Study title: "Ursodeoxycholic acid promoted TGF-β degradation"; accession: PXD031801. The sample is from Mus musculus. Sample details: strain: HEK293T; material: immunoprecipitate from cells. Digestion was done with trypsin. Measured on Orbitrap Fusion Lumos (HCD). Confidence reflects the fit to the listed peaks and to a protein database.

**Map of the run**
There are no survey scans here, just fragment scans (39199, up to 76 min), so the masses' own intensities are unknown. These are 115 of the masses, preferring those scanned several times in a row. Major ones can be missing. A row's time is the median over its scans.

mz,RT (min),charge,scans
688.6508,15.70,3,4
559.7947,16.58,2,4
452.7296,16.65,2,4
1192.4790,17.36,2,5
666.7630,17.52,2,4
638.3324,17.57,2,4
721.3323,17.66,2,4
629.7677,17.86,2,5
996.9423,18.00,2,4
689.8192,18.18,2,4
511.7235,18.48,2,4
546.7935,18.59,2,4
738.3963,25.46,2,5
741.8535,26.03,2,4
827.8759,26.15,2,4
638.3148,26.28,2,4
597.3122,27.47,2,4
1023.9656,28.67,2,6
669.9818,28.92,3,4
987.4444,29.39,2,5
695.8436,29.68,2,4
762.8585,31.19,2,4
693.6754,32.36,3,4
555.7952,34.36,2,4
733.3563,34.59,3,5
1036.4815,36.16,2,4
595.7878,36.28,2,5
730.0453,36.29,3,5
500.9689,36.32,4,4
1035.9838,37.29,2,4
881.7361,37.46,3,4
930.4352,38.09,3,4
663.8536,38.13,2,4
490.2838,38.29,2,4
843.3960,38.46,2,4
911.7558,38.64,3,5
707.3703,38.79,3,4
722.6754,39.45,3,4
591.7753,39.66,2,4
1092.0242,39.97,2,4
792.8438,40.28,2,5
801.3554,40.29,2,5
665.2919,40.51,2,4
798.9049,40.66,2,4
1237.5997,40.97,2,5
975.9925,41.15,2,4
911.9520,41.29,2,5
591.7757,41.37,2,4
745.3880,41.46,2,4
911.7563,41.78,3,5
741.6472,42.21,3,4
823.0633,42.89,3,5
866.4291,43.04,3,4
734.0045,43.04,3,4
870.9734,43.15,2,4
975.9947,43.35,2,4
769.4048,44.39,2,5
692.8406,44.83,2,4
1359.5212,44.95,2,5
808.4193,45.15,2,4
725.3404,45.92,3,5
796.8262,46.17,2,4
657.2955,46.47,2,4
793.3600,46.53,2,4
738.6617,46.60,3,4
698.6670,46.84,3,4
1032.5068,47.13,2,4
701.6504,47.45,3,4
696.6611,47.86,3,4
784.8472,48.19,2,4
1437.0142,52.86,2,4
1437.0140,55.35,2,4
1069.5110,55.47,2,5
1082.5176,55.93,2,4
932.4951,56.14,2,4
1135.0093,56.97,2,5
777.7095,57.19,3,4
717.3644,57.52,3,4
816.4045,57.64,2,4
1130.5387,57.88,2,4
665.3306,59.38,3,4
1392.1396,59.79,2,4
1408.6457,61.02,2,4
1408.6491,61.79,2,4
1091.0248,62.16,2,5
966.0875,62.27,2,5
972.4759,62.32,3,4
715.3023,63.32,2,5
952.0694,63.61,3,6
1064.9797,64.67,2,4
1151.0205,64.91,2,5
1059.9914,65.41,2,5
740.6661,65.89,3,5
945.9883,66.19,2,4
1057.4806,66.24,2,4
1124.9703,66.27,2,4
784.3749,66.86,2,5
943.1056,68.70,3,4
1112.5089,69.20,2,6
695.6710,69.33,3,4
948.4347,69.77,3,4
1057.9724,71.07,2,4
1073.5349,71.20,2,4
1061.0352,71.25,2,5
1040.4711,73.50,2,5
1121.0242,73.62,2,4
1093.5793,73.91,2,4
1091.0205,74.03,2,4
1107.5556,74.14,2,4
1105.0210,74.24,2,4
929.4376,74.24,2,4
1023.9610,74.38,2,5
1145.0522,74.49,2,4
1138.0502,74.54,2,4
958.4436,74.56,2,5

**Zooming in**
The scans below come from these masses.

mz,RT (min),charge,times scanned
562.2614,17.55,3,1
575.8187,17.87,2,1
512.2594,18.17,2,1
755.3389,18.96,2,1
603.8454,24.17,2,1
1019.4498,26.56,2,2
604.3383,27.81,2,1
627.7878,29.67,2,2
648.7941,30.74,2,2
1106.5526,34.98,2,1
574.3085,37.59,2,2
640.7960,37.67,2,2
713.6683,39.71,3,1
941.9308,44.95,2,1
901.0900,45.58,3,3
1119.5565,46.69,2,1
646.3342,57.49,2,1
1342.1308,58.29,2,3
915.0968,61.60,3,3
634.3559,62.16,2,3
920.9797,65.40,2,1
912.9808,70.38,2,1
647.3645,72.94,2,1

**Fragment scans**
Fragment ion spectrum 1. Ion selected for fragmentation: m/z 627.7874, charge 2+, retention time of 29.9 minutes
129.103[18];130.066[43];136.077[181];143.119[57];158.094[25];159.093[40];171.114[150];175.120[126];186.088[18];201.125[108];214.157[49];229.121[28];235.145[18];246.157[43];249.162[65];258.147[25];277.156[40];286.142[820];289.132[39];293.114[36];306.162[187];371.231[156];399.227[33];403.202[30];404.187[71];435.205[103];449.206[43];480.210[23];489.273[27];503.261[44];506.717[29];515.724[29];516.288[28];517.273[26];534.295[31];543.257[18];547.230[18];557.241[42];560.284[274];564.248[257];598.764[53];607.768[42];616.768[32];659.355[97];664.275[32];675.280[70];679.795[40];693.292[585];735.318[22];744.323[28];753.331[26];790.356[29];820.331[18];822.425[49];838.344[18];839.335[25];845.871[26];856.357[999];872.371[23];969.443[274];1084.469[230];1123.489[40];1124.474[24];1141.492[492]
Interpreted peaks:
136.077  Imm-Y
143.119  a2
158.094  y1-NH3
171.114  b2
175.120  y1
201.125  int DL-CO
229.121  int DL
249.162  int LY-CO
258.147  a3
277.156  int LY
286.142  b3
289.132  y2-NH3
293.114  int YE
306.162  y2
371.231  a4
399.227  b4
435.205  y3
449.206  int GDLY
564.248  y4
675.280  y5-H2O
693.292  y5
838.344  y6-H2O
839.335  y6-NH3
856.357  y6
969.443  y7
1084.469  y8
1123.489  y9-H2O
1124.474  y9-NH3
1141.492  y9
Sequence: LGDLYEEEMR
Match confidence: 0.99

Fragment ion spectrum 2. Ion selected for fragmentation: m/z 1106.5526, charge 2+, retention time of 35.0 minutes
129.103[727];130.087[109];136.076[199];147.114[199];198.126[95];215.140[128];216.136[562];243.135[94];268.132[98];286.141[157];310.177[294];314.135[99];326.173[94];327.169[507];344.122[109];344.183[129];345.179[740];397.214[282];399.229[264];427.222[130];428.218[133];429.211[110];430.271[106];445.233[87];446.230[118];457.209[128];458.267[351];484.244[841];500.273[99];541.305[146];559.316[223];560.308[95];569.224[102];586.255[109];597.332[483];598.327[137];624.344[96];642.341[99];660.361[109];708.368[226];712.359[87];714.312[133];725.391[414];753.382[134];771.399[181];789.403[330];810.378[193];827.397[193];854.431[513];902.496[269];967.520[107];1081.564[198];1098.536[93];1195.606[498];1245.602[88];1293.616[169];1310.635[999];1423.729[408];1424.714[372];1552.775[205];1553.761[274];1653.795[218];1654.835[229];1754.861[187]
Interpreted peaks:
129.103  y1-H2O
130.087  y1-NH3
136.076  Imm-Y
147.114  y1
198.126  b2-H2O
215.140  int LT
216.136  b2
243.135  int EL
310.177  y2
326.173  int ELT-H2O
327.169  b3-H2O
344.122  int DNN
344.183  int ELT
345.179  b3
397.214  y3
430.271  a4
445.233  int ELTT
457.209  int IDNN
458.267  b4
484.244  y4
541.305  b5-H2O
559.316  b5
597.332  y5
642.341  b6-H2O
660.361  b6
708.368  y6-NH3
712.359  y12++
725.391  y6
771.399  b7-H2O
789.403  b7
827.397  y14++
854.431  y7
902.496  b8
967.520  y8
1081.564  y9
1195.606  y10
1245.602  b11
1293.616  y11-NH3
1310.635  y11
1423.729  y12
1552.775  y13
1653.795  y14
1754.861  y15
Sequence: SKELTTEIDNNIEQISSYK
Match confidence: 0.99

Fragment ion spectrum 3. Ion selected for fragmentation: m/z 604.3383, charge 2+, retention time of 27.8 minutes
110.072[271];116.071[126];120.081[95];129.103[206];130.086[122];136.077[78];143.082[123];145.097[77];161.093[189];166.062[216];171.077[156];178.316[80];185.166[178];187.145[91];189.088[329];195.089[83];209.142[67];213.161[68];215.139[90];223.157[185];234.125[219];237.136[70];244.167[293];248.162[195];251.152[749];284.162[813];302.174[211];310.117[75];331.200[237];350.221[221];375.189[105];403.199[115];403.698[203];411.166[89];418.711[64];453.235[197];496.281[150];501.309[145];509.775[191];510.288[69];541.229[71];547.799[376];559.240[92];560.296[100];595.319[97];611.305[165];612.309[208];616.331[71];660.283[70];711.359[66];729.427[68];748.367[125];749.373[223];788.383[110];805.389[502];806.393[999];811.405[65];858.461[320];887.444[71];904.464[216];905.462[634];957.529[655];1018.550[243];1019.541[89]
Interpreted peaks:
110.072  Imm-H
129.103  y1-H2O
130.086  y1-NH3
223.157  a2
244.167  y2
251.152  b2
331.200  y3
350.221  b3
501.309  y5
547.799  y10++
616.331  y6
729.427  y7
858.461  y8
957.529  y9
Sequence: LHVEIN(deam)GISPK
Match confidence: 0.99

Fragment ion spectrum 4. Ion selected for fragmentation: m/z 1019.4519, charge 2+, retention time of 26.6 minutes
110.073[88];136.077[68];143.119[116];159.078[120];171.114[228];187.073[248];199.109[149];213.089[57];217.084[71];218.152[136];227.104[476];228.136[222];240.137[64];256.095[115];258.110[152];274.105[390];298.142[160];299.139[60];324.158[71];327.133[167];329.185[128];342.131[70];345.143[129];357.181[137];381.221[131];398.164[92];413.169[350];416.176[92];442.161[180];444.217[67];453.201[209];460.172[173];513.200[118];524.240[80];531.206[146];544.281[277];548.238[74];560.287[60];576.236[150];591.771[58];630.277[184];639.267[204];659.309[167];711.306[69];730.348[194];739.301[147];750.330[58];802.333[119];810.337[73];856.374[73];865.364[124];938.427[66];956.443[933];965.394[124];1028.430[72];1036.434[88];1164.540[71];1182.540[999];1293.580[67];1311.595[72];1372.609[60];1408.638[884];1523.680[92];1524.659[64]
Interpreted peaks:
136.077  Imm-Y
143.119  a2
159.078  int SA
171.114  b2
187.073  int GE
199.109  int PE-CO
213.089  int DP
217.084  int ES
218.152  y2
227.104  int PE
228.136  b3
256.095  int GES-H2O
258.110  int AGE
274.105  int GES
298.142  int PEA
324.158  int PEP
329.185  a4
342.131  int DPE
345.143  int AGES
357.181  b4
381.221  y3
413.169  int ADPE
444.217  b5
453.201  int PEPE
513.200  int ADYY
524.240  int PEPEA
544.281  y4
576.236  int PEADY
591.771  y10++
630.277  b7
639.267  int PEPEAD
659.309  y5
730.348  y6
739.301  int PEADYY
856.374  b9
938.427  y8-H2O
956.443  y8
1164.540  y10-H2O
1182.540  y10
1293.580  y11-H2O
1311.595  y11
1408.638  y12
Sequence: VAGESADPEPEPEADYYAK
Match confidence: 0.99

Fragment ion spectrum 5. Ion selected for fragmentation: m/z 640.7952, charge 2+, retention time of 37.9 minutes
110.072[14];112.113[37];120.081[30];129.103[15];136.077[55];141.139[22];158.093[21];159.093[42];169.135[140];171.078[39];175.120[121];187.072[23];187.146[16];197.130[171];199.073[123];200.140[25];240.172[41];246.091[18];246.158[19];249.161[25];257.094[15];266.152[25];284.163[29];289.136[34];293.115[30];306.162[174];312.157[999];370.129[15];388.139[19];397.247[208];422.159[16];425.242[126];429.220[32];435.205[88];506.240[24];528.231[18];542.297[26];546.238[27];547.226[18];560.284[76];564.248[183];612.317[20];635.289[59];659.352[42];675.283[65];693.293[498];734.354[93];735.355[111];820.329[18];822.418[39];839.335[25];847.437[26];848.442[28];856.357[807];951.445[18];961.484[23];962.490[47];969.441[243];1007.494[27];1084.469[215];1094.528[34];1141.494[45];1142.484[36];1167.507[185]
Compared with scan 1, this peptide measures about 26.02 Da heavier. Recurring here: that scan's y2, y3, y4, y5, y6, y7, y8 and y9. Moved by the same mass: that scan's b2 to 197.130, b3 to 312.157, b4 to 425.242.
Interpreted peaks:
112.113  a1
136.077  Imm-Y
158.093  y1-NH3
169.135  a2
175.120  y1
197.130  b2
284.163  a3
289.136  y2-NH3
293.115  int YE
306.162  y2
312.157  b3
370.129  int EEE-H2O
388.139  int EEE
397.247  a4
422.159  int YEE
425.242  b4
435.205  y3
546.238  y4-H2O
547.226  y4-NH3
564.248  y4
675.283  y5-H2O
693.293  y5
839.335  y6-NH3
856.357  y6
969.441  y7
1084.469  y8
1141.494  y9
Sequence: (+26)-LGDLYEEEMR
Match confidence: 0.90

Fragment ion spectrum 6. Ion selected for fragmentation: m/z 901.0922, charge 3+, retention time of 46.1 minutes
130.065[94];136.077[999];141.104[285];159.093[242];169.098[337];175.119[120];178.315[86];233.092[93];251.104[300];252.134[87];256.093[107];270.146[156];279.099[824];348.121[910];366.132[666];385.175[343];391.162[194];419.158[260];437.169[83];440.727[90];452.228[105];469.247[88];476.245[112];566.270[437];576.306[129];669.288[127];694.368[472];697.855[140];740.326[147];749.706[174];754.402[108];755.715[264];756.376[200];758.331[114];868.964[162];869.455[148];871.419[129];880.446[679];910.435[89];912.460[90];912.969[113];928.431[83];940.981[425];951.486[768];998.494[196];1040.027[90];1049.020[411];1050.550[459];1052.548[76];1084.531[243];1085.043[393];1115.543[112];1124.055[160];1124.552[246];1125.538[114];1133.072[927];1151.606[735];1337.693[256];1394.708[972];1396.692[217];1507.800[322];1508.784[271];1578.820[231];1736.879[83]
Interpreted peaks:
136.077  Imm-Y
141.104  int AP-CO
159.093  Imm-W
169.098  int AP
175.119  y1
251.104  a2
252.134  int PAT-H2O
270.146  int PAT
279.099  b2
348.121  b3-H2O
366.132  b3
385.175  int PATD
419.158  b4-H2O
437.169  b4
440.727  y6++
452.228  y3
476.245  y7++
566.270  y4
576.306  y9++
694.368  y5
697.855  y11++
754.402  y12++
868.964  y15++
880.446  y6
912.460  y16++
912.969  y16++ isotope
940.981  y17++
951.486  y7
998.494  y18++
1040.027  y19-H2O++
1049.020  y19++
1050.550  y8
1084.531  y20++
1124.055  y21-H2O++
1124.552  y21-NH3++
1125.538  b22++
1133.072  y21++
1151.606  y9
1337.693  y10
1394.708  y11
1507.800  y12
1578.820  y13
1736.879  y15
Sequence: YDSAPATDGSGTALGWTVAWKNNYR
Match confidence: 0.99

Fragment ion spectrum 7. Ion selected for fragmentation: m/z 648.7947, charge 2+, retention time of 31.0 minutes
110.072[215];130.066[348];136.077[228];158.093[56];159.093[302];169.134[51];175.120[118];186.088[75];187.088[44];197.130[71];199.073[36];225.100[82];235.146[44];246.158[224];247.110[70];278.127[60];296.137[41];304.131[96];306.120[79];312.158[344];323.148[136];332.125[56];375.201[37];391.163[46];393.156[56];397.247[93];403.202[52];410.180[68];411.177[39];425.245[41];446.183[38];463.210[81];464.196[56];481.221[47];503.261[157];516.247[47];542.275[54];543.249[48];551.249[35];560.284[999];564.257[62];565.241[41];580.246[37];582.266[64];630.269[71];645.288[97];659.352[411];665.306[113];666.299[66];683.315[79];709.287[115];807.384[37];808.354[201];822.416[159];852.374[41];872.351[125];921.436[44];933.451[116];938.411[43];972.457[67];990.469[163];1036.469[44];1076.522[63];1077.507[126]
Relative to scan 5, this peptide measures about 16.00 Da heavier. Recurring here: scan 5's b2, b3, b4 and y1. Moved by the same mass: scan 5's y4 to 580.246, y5 to 709.287, y6 to 872.351.
Interpreted peaks:
136.077  Imm-Y
158.093  y1-NH3
169.134  a2
175.120  y1
197.130  b2
312.158  b3
397.247  a4
425.245  b4
516.247  y4-CH4SO
580.246  y4
645.288  y5-CH4SO
709.287  y5
808.354  y6-CH4SO
872.351  y6
921.436  y7-CH4SO
1036.469  y8-CH4SO
Sequence: (+26)-LGDLYEEEM(ox)R
Match confidence: 0.85

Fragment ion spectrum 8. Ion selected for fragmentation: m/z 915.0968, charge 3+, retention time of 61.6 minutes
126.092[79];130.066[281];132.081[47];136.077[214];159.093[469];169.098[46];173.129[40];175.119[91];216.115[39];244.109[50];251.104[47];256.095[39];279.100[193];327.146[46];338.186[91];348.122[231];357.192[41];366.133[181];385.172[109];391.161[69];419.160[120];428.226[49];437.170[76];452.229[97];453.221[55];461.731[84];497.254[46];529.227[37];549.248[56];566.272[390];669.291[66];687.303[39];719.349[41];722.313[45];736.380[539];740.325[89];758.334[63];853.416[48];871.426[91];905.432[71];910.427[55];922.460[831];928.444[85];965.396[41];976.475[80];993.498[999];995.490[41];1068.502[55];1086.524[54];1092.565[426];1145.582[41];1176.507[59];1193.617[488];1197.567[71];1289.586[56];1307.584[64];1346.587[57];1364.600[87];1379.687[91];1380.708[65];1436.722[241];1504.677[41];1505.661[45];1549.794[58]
Compared with scan 6, the neutral mass is about 42.01 Da heavier. Recurring here: scan 6's b2, b3, b4, y1, y3 and y4. Moved by the same mass, divided by the ion's charge: that scan's y5 to 736.380, y6 to 922.460, y6++ to 461.731, y7 to 993.498, y7++ to 497.254.
Interpreted peaks:
126.092  Imm-K(ac)-NH3
136.077  Imm-Y
159.093  Imm-W
169.098  int AP
175.119  y1
216.115  int GW-CO
244.109  int GW
251.104  a2
279.100  b2
338.186  y2
348.122  b3-H2O
357.192  int WK(ac)
366.133  b3
385.172  int PATD
419.160  b4-H2O
437.170  b4
452.229  y3
453.221  y6-NH3++
461.731  y6++
497.254  y7++
529.227  int PATDGS
549.248  y4-NH3
566.272  y4
719.349  y5-NH3
736.380  y5
905.432  y6-NH3
922.460  y6
965.396  b10
976.475  y7-NH3
993.498  y7
1092.565  y8
1193.617  y9
1289.586  b14-H2O
1307.584  b14
1346.587  b15-H2O
1364.600  b15
1379.687  y10
1436.722  y11
1549.794  y12
Sequence: YDSAPATDGSGTALGWTVAWK(ac)NNYR
Match confidence: 0.90

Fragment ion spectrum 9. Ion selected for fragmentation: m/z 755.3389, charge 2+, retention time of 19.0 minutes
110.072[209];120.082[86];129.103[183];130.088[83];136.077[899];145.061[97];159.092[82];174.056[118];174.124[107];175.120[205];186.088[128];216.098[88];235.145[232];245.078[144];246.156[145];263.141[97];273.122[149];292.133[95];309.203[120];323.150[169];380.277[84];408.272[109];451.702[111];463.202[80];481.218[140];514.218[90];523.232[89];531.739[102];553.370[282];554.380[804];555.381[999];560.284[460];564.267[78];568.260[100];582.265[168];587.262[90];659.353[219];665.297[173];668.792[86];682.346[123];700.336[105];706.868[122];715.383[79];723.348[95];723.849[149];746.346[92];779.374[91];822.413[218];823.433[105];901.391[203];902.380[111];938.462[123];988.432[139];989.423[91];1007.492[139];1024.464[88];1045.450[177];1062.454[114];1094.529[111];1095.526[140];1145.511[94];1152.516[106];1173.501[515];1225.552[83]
Interpreted peaks:
175.120  y1
245.078  b2
246.156  y2
746.346  precursor-H2O++
779.374  y6
988.432  b8
1024.464  y8
1152.516  y9
Sequence: DEIQNMKEEM(ox)AR
Match confidence: 0.65
Next best: DEIQNM(ox)KEEMAR (0.15)
These differ only in where the modification sits.

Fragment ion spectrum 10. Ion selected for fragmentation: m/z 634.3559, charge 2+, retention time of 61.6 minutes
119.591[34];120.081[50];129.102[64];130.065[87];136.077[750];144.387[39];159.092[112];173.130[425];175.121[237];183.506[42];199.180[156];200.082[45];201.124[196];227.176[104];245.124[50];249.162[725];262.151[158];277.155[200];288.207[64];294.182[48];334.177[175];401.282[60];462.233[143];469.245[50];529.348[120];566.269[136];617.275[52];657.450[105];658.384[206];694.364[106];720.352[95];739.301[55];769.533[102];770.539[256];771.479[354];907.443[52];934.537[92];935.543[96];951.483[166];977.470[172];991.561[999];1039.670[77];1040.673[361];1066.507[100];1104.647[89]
Interpreted peaks:
136.077  Imm-Y
175.121  y1
199.180  int LL-CO
227.176  int LL
249.162  a2
277.155  b2
288.207  y2
334.177  b3
401.282  y3
529.348  y4
658.384  y5
771.479  y6
934.537  y7
935.543  y7 isotope
991.561  y8
1104.647  y9
Sequence: YLGYLEQLLR
Match confidence: 0.99

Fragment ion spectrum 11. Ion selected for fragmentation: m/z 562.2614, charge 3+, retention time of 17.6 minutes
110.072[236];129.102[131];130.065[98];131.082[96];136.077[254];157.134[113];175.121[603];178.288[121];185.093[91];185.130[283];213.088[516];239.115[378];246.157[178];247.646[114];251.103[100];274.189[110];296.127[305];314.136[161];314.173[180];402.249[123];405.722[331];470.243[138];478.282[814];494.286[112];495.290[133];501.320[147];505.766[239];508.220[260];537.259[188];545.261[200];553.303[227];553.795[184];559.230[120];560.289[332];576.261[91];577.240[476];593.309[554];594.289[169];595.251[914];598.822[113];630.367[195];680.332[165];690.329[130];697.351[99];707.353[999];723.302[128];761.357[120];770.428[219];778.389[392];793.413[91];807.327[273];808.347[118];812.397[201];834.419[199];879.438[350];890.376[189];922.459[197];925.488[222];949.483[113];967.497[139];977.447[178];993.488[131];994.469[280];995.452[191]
Interpreted peaks:
110.072  Imm-H
175.121  y1
185.093  int SP
213.088  int PD
239.115  b2
274.189  y2
296.127  int PDT-H2O
314.136  int PDT
478.282  y4
537.259  y10-H2O++
576.261  b6-H2O
577.240  b6-NH3
593.309  y5
595.251  b12-H2O++
690.329  y6-NH3
707.353  y6
761.357  y7-NH3
778.389  y7
879.438  y8
890.376  b9-NH3
977.447  y9-NH3
994.469  y9
Sequence: HTGPNSPDTANDGFVR
Match confidence: 0.99

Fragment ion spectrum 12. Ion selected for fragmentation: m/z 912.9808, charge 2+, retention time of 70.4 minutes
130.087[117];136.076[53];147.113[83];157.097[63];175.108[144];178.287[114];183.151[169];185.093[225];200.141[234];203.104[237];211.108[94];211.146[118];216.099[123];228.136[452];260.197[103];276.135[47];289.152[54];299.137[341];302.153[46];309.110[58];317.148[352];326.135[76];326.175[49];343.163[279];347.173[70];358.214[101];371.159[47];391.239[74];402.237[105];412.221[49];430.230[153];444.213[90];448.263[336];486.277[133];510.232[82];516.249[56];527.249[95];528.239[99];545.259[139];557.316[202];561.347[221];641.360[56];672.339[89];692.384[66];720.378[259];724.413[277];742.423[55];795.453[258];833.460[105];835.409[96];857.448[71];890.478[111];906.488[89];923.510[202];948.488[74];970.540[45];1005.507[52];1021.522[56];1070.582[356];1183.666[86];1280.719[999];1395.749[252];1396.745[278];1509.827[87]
Interpreted peaks:
130.087  y1-NH3
136.076  Imm-Y
147.113  y1
175.108  a2
183.151  int PI-CO
185.093  b2-H2O
200.141  int NL-CO
203.104  b2
211.146  int PI
216.099  int TN
228.136  int NL
260.197  y2
276.135  int FQ
289.152  a3
299.137  b3-H2O
302.153  int IGM
317.148  b3
326.175  int LDP
343.163  int NLD
347.173  int FQA
358.214  int PIF
391.239  y3
402.237  a4
412.221  b4-H2O
430.230  b4
444.213  int TNLD
448.263  y4
486.277  int PIFQ
527.249  b5-H2O
528.239  b5-NH3
545.259  b5
557.316  int PIFQA
561.347  y5
720.378  int PIFQAY
724.413  y6
795.453  y7
906.488  y8-NH3
923.510  y8
1070.582  y9
1183.666  y10
1280.719  y11
1395.749  y12
1396.745  y12 isotope
Sequence: TTNLDPIFQAYIGMLK
Match confidence: 0.99

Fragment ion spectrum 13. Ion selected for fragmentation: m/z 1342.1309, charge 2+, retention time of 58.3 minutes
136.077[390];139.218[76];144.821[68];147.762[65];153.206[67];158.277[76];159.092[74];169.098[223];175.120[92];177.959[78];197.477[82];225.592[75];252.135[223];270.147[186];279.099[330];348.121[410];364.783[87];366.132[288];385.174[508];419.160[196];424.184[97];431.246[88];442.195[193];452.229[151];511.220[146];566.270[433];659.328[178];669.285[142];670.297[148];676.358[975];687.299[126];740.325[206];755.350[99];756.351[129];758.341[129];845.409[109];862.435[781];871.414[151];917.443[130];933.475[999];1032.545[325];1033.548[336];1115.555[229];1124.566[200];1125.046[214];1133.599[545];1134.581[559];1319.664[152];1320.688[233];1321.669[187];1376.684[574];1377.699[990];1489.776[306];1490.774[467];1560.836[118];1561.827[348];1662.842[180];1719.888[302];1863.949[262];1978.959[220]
Interpreted peaks: none
Sequence: no confident match

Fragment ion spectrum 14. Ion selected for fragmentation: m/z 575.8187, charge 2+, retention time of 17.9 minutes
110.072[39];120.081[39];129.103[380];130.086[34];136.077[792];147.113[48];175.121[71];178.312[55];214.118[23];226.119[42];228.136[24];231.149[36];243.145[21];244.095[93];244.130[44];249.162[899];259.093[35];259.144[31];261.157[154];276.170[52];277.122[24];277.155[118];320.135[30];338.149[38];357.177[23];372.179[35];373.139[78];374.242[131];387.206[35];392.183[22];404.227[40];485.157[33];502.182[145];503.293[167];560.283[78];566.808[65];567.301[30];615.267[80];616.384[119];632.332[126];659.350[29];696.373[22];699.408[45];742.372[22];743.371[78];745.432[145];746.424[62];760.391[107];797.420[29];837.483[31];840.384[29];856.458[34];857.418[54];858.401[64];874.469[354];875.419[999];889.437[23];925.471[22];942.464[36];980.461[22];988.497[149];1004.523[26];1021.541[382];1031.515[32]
Interpreted peaks:
129.103  y1-H2O
130.086  y1-NH3
136.077  Imm-Y
147.113  y1
249.162  a2
259.144  b2-H2O
277.155  b2
387.206  b3-H2O
566.808  precursor-H2O++
567.301  precursor-NH3++
745.432  b6
746.424  y6
856.458  b7-NH3
1004.523  b8
Sequence: IYQQLVQMK
Match confidence: 0.85

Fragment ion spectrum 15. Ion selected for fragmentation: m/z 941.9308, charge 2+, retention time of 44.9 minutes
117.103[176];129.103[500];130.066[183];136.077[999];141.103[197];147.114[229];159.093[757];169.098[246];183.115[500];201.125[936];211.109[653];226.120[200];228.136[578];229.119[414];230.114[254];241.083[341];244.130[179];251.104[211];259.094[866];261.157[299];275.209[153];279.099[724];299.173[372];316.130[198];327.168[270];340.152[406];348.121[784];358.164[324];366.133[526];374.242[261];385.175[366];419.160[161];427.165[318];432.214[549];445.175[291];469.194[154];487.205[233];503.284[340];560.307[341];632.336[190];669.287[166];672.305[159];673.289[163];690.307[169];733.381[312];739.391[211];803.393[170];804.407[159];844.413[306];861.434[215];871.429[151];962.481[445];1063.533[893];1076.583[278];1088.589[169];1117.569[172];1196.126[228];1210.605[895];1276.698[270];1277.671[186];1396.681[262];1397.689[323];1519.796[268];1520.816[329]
Interpreted peaks:
129.103  y1-H2O
147.114  y1
159.093  Imm-W
201.125  a2
211.109  b2-H2O
229.119  b2
244.130  y2-NH3
261.157  y2
340.152  b3-H2O
358.164  b3
374.242  y3
427.165  int EEW-H2O
432.214  int TTQT
445.175  int EEW
469.194  b4-H2O
487.205  b4
503.284  y4
632.336  y5
673.289  b5
733.381  y6
844.413  y7-NH3
861.434  y7
962.481  y8
1063.533  y9
1210.605  y10
1396.681  y11
1397.689  y11 isotope
Sequence: EVEEWFTTQTEELNK
Match confidence: 0.90

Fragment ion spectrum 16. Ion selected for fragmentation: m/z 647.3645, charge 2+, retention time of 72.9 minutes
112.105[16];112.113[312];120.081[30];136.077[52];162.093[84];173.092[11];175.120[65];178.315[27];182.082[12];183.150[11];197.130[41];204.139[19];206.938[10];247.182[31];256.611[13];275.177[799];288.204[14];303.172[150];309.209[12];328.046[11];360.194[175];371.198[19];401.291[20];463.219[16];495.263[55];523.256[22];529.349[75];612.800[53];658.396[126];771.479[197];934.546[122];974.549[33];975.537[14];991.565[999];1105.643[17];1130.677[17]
Relative to scan 10, the neutral mass is about 26.02 Da heavier. The peaks in common include that scan's y1, y2, y3, y4, y5, y6, y7 and y8. Moved by the same mass: that scan's b2 to 303.172, b3 to 360.194.
Interpreted peaks:
136.077  Imm-Y
162.093  a1
175.120  y1
275.177  a2
288.204  y2
303.172  b2
360.194  b3
371.198  int LEQ
401.291  y3
463.219  int GYLE
495.263  a4
523.256  b4
529.349  y4
658.396  y5
771.479  y6
934.546  y7
991.565  y8
Sequence: (+26)-YLGYLEQLLR
Match confidence: 0.65

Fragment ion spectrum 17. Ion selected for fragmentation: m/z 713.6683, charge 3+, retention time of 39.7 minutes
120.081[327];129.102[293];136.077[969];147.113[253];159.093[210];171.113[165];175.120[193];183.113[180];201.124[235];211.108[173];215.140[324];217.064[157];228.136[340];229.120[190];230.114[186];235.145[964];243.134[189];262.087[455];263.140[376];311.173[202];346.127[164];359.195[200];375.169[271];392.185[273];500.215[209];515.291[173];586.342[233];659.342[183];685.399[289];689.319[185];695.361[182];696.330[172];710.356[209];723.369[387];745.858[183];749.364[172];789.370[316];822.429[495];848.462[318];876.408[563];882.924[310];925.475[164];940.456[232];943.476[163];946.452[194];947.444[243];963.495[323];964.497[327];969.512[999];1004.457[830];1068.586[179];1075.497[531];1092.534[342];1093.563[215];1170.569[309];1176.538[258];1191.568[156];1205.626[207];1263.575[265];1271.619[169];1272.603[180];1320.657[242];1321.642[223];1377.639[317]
Interpreted peaks:
129.102  y1-H2O
136.077  Imm-Y
147.113  y1
262.087  b2
311.173  b3-CH4SO
346.127  int SEE
359.195  y3
375.169  b3
515.291  y4
586.342  y5
685.399  y6
710.356  y12++
848.462  y7
882.924  y15++
946.452  y8-NH3
963.495  y8
964.497  y8 isotope
1075.497  y9-NH3
1092.534  y9
1205.626  y10
1320.657  y11
Sequence: M(ox)NLSEEVDLEDYVARPDK
Match confidence: 0.99

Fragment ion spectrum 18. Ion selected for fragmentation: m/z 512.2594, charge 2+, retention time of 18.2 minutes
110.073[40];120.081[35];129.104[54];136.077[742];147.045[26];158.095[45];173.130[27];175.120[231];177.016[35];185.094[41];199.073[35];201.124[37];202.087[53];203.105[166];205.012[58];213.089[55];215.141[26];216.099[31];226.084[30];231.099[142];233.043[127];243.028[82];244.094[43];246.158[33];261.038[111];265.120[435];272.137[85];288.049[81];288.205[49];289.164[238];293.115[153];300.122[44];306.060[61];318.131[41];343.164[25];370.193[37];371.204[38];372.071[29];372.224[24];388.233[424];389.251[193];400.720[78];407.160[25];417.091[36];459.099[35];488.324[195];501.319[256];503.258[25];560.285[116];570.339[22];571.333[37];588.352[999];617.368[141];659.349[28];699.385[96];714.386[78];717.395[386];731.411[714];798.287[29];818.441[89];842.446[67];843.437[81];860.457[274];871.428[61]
Interpreted peaks:
136.077  Imm-Y
158.095  y1-NH3
173.130  int VT-CO
175.120  y1
201.124  int VT
215.141  int TL
216.099  int EN-CO
226.084  int EN-H2O
244.094  int EN
265.120  a2
288.205  y2
293.115  b2
343.164  int NEV
372.224  y3-NH3
389.251  y3
407.160  b3
488.324  y4
503.258  precursor-H2O++
617.368  y5
714.386  y6-NH3
731.411  y6
842.446  y7-H2O
860.457  y7
Sequence: YENEVTLR
Match confidence: 0.99

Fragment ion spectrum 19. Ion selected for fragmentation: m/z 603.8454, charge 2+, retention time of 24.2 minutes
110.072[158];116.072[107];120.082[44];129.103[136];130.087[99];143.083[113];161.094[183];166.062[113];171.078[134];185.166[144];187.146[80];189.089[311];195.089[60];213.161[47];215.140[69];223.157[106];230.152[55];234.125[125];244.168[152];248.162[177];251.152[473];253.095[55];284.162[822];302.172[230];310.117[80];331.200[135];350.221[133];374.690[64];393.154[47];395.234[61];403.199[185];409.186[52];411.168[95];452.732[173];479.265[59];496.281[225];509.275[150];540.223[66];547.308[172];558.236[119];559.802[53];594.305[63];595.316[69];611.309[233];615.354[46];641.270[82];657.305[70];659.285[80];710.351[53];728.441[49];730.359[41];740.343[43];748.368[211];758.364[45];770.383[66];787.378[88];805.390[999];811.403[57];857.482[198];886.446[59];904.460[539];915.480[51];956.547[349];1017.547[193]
Compared with scan 3, this peptide measures about 0.99 Da lighter. Shared peaks include scan 3's b2, b3, y2 and y3. Moved by the same mass, divided by the ion's charge: scan 3's y6 to 615.354, y7 to 728.441, y8 to 857.482, y9 to 956.547, y10++ to 547.308.
Interpreted peaks:
110.072  Imm-H
129.103  y1-H2O
130.087  y1-NH3
223.157  a2
244.168  y2
251.152  b2
331.200  y3
350.221  b3
479.265  b4
547.308  y10++
615.354  y6
728.441  y7
857.482  y8
956.547  y9
Sequence: LHVEINGISPK
Match confidence: 0.99
Likely co-fragmented peptide: STLVGHDTFTK, 2+, precursor 603.31. Ions: b2 189.089, y2 248.162, b3 302.172, y3 395.234, y4 496.281, y5 611.309, b7 710.351, y6 748.368, y7 805.390, b8 811.403, y8 904.460, y9 1017.547

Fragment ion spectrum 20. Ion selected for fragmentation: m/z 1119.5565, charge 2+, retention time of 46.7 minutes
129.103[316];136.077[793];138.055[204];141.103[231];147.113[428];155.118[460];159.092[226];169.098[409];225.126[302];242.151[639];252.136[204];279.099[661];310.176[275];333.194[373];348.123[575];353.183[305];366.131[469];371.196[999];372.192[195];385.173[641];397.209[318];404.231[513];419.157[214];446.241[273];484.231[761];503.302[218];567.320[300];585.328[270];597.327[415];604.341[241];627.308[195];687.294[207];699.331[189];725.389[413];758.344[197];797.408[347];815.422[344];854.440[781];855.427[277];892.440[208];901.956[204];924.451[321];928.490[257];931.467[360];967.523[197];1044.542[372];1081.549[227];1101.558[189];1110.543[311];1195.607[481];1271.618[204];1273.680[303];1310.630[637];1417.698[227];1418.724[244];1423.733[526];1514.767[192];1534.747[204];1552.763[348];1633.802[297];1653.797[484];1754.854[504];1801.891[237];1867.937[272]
Against scan 2, the neutral mass is about 26.01 Da heavier. The peaks in common include scan 2's y7, y8, y9, y10, y11, y12, y13 and y14. Moved by the same mass: that scan's b3 to 371.196, b5 to 585.328, b7 to 815.422, b8 to 928.490, b11 to 1271.618.
Interpreted peaks:
129.103  y1-H2O
136.077  Imm-Y
147.113  y1
225.126  b2-NH3
242.151  b2
310.176  y2
353.183  b3-H2O
371.196  b3
397.209  y3
484.231  y4
567.320  b5-H2O
585.328  b5
597.327  y5
627.308  b11-H2O++
725.389  y6
797.408  b7-H2O
815.422  b7
854.440  y7
928.490  b8
967.523  y8
1081.549  y9
1110.543  precursor-H2O++
1195.607  y10
1271.618  b11
1310.630  y11
1423.733  y12
1534.747  y13-H2O
1552.763  y13
1653.797  y14
1754.854  b15
1867.937  y16
Sequence: (+26)-SKELTTEIDNNIEQISSYK
Match confidence: 0.70

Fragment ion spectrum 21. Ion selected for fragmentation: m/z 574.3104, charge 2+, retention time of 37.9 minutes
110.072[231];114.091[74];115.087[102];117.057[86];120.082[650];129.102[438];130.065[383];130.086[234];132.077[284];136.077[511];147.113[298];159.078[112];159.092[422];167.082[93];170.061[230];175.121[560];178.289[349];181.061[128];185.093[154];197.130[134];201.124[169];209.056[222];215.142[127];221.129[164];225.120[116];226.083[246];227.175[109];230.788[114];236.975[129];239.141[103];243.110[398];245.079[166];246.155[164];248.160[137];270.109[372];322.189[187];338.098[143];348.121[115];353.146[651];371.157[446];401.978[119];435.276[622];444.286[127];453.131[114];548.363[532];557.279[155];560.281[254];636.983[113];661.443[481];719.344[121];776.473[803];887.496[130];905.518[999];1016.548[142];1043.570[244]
Interpreted peaks:
120.082  Imm-F
175.121  y1
226.083  b2-NH3
243.110  b2
322.189  y2
435.276  y3
548.363  y4
661.443  y5
776.473  y6
887.496  y7-H2O
905.518  y7
1016.548  y8-NH3
Sequence: NQEDIILFR
Match confidence: 0.70
Next best: NQEDILLFR (0.30)
Leucine and isoleucine cannot be told apart here.

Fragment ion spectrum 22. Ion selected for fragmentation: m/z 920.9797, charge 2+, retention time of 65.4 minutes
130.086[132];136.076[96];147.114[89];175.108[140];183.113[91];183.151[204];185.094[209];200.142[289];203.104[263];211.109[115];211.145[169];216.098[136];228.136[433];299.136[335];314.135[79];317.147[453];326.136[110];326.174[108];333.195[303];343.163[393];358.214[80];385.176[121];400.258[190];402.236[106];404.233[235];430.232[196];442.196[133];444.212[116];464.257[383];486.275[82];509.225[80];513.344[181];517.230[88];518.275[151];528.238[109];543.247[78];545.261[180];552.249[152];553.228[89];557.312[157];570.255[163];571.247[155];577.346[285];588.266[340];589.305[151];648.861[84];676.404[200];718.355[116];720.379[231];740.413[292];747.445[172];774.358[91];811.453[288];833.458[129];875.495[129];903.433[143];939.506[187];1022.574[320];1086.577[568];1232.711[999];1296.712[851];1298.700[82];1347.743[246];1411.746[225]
Compared with scan 12, the neutral mass is about 16.00 Da heavier. The peaks in common include scan 12's b2, b3, b4, b5 and y1. Moved by the same mass: that scan's y4 to 464.257, y5 to 577.346, y6 to 740.413, y7 to 811.453, y8 to 939.506.
Interpreted peaks:
130.086  y1-NH3
136.076  Imm-Y
147.114  y1
175.108  a2
185.094  b2-H2O
203.104  b2
299.136  b3-H2O
317.147  b3
326.174  int LDP
343.163  int NLD
358.214  int PIF
400.258  y4-CH4SO
402.236  a4
430.232  b4
444.212  int TNLD
464.257  y4
486.275  int PIFQ
513.344  y5-CH4SO
528.238  b5-NH3
545.261  b5
557.312  int PIFQA
577.346  y5
648.861  y11++
720.379  int PIFQAY
740.413  y6
747.445  y7-CH4SO
811.453  y7
939.506  y8
1022.574  y9-CH4SO
1086.577  y9
1232.711  y11-CH4SO
1296.712  y11
1347.743  y12-CH4SO
1411.746  y12
Sequence: TTNLDPIFQAYIGM(ox)LK
Match confidence: 0.99

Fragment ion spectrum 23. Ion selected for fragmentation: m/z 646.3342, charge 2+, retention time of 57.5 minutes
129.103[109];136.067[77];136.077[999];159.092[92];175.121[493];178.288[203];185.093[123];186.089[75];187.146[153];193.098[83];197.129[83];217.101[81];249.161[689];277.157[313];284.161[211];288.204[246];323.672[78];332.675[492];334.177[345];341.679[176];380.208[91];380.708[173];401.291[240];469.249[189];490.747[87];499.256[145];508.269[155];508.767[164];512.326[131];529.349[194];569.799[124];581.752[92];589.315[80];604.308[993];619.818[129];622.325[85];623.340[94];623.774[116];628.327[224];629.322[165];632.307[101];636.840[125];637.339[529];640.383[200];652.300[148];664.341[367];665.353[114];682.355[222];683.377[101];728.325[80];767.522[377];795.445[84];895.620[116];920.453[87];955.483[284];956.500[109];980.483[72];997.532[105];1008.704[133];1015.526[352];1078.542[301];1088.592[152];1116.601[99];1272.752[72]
Relative to scan 10, the neutral mass is about 23.96 Da heavier. Shared peaks include that scan's b2, b3, y1, y2, y3 and y4. Moved by the same mass: scan 10's y5 to 682.355, y6 to 795.445, y8 to 1015.526.
Interpreted peaks:
136.077  Imm-Y
175.121  y1
249.161  a2
277.157  b2
288.204  y2
332.675  y5-H2O++
334.177  b3
341.679  y5++
401.291  y3
499.256  y8-H2O++
508.269  y8++
508.767  y8++ isotope
512.326  y4-NH3
529.349  y4
637.339  precursor-H2O++
664.341  y5-H2O
682.355  y5
795.445  y6
997.532  y8-H2O
1015.526  y8
Sequence: YLGYLEQLLR and an aluminium ion in place of three protons (+23.958 Da), position not fixed by the fragments
Match confidence: 0.90

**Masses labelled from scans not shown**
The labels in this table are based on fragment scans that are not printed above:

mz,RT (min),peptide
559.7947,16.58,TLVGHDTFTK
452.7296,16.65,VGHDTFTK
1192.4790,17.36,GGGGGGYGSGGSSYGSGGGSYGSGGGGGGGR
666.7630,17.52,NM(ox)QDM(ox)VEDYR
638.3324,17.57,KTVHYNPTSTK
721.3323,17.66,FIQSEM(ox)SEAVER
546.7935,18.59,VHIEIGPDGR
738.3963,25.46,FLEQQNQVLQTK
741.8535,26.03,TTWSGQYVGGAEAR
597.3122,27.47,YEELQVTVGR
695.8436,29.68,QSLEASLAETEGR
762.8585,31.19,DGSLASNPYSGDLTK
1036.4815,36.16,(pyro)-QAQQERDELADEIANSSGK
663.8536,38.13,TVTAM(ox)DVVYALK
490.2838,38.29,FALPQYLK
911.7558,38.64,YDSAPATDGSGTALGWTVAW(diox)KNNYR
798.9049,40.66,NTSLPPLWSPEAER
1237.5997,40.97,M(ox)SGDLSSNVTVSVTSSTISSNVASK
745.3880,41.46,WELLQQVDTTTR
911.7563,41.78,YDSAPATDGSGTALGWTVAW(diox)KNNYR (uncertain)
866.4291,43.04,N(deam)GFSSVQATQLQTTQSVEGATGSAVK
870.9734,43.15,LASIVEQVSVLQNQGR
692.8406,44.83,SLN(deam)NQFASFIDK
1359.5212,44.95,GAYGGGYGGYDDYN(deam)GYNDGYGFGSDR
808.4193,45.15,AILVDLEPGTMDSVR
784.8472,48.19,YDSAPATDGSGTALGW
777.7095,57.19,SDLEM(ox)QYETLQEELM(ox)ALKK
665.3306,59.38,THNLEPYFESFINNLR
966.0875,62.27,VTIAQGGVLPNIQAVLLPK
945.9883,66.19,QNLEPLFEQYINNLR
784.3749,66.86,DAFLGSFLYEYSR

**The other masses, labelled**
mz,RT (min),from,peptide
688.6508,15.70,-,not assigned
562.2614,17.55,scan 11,HTGPNSPDTANDGFVR
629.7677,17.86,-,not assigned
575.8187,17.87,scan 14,IYQQLVQMK
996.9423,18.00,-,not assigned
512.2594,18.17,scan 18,YENEVTLR
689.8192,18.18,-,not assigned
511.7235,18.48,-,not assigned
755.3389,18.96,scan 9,DEIQNMKEEM(ox)AR (uncertain)
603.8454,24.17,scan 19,LHVEINGISPK
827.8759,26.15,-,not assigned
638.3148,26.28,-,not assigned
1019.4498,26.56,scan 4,VAGESADPEPEPEADYYAK
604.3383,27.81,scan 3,LHVEIN(deam)GISPK
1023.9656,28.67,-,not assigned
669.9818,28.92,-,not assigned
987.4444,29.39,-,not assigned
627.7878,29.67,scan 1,LGDLYEEEMR
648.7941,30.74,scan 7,(+26)-LGDLYEEEM(ox)R
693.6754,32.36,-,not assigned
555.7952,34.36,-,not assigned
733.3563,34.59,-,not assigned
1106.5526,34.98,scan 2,SKELTTEIDNNIEQISSYK
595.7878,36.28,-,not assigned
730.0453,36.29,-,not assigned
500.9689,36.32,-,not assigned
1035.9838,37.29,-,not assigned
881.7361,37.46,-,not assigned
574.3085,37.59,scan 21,NQEDIILFR (I or L uncertain)
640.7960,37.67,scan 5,(+26)-LGDLYEEEMR
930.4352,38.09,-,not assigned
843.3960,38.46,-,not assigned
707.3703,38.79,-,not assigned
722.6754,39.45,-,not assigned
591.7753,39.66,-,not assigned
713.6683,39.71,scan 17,M(ox)NLSEEVDLEDYVARPDK
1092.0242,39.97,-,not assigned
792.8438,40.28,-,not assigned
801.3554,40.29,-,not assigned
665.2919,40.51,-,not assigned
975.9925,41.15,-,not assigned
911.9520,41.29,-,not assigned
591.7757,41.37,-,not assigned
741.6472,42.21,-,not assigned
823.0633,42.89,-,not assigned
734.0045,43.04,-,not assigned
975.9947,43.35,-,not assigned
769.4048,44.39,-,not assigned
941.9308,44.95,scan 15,EVEEWFTTQTEELNK
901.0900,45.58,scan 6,YDSAPATDGSGTALGWTVAWKNNYR
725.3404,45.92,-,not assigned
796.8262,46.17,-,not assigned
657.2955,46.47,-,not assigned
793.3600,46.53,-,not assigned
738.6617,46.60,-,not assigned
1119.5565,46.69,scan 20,(+26)-SKELTTEIDNNIEQISSYK (uncertain)
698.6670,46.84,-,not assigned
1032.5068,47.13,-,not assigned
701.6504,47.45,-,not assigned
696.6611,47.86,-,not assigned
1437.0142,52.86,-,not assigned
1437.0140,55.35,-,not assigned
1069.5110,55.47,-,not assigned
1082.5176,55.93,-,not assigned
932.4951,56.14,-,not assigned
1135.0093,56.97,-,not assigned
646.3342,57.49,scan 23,"YLGYLEQLLR and an aluminium ion in place of three protons (+23.958 Da), position not fixed by the fragments"
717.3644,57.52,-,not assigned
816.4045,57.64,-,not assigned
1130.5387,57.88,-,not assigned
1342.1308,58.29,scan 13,not assigned
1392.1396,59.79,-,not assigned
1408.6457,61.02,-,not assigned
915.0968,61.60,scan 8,YDSAPATDGSGTALGWTVAWK(ac)NNYR
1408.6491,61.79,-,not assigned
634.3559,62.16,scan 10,YLGYLEQLLR
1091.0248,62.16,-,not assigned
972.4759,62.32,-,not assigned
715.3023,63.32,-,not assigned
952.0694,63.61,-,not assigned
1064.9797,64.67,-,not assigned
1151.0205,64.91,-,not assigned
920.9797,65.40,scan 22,TTNLDPIFQAYIGM(ox)LK
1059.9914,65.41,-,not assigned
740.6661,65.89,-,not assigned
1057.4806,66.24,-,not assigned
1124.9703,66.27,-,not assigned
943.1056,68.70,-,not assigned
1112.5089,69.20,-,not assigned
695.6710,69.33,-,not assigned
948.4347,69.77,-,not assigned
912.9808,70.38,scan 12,TTNLDPIFQAYIGMLK
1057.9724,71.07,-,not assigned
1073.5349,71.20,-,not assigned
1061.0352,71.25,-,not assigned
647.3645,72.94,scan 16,(+26)-YLGYLEQLLR (uncertain)
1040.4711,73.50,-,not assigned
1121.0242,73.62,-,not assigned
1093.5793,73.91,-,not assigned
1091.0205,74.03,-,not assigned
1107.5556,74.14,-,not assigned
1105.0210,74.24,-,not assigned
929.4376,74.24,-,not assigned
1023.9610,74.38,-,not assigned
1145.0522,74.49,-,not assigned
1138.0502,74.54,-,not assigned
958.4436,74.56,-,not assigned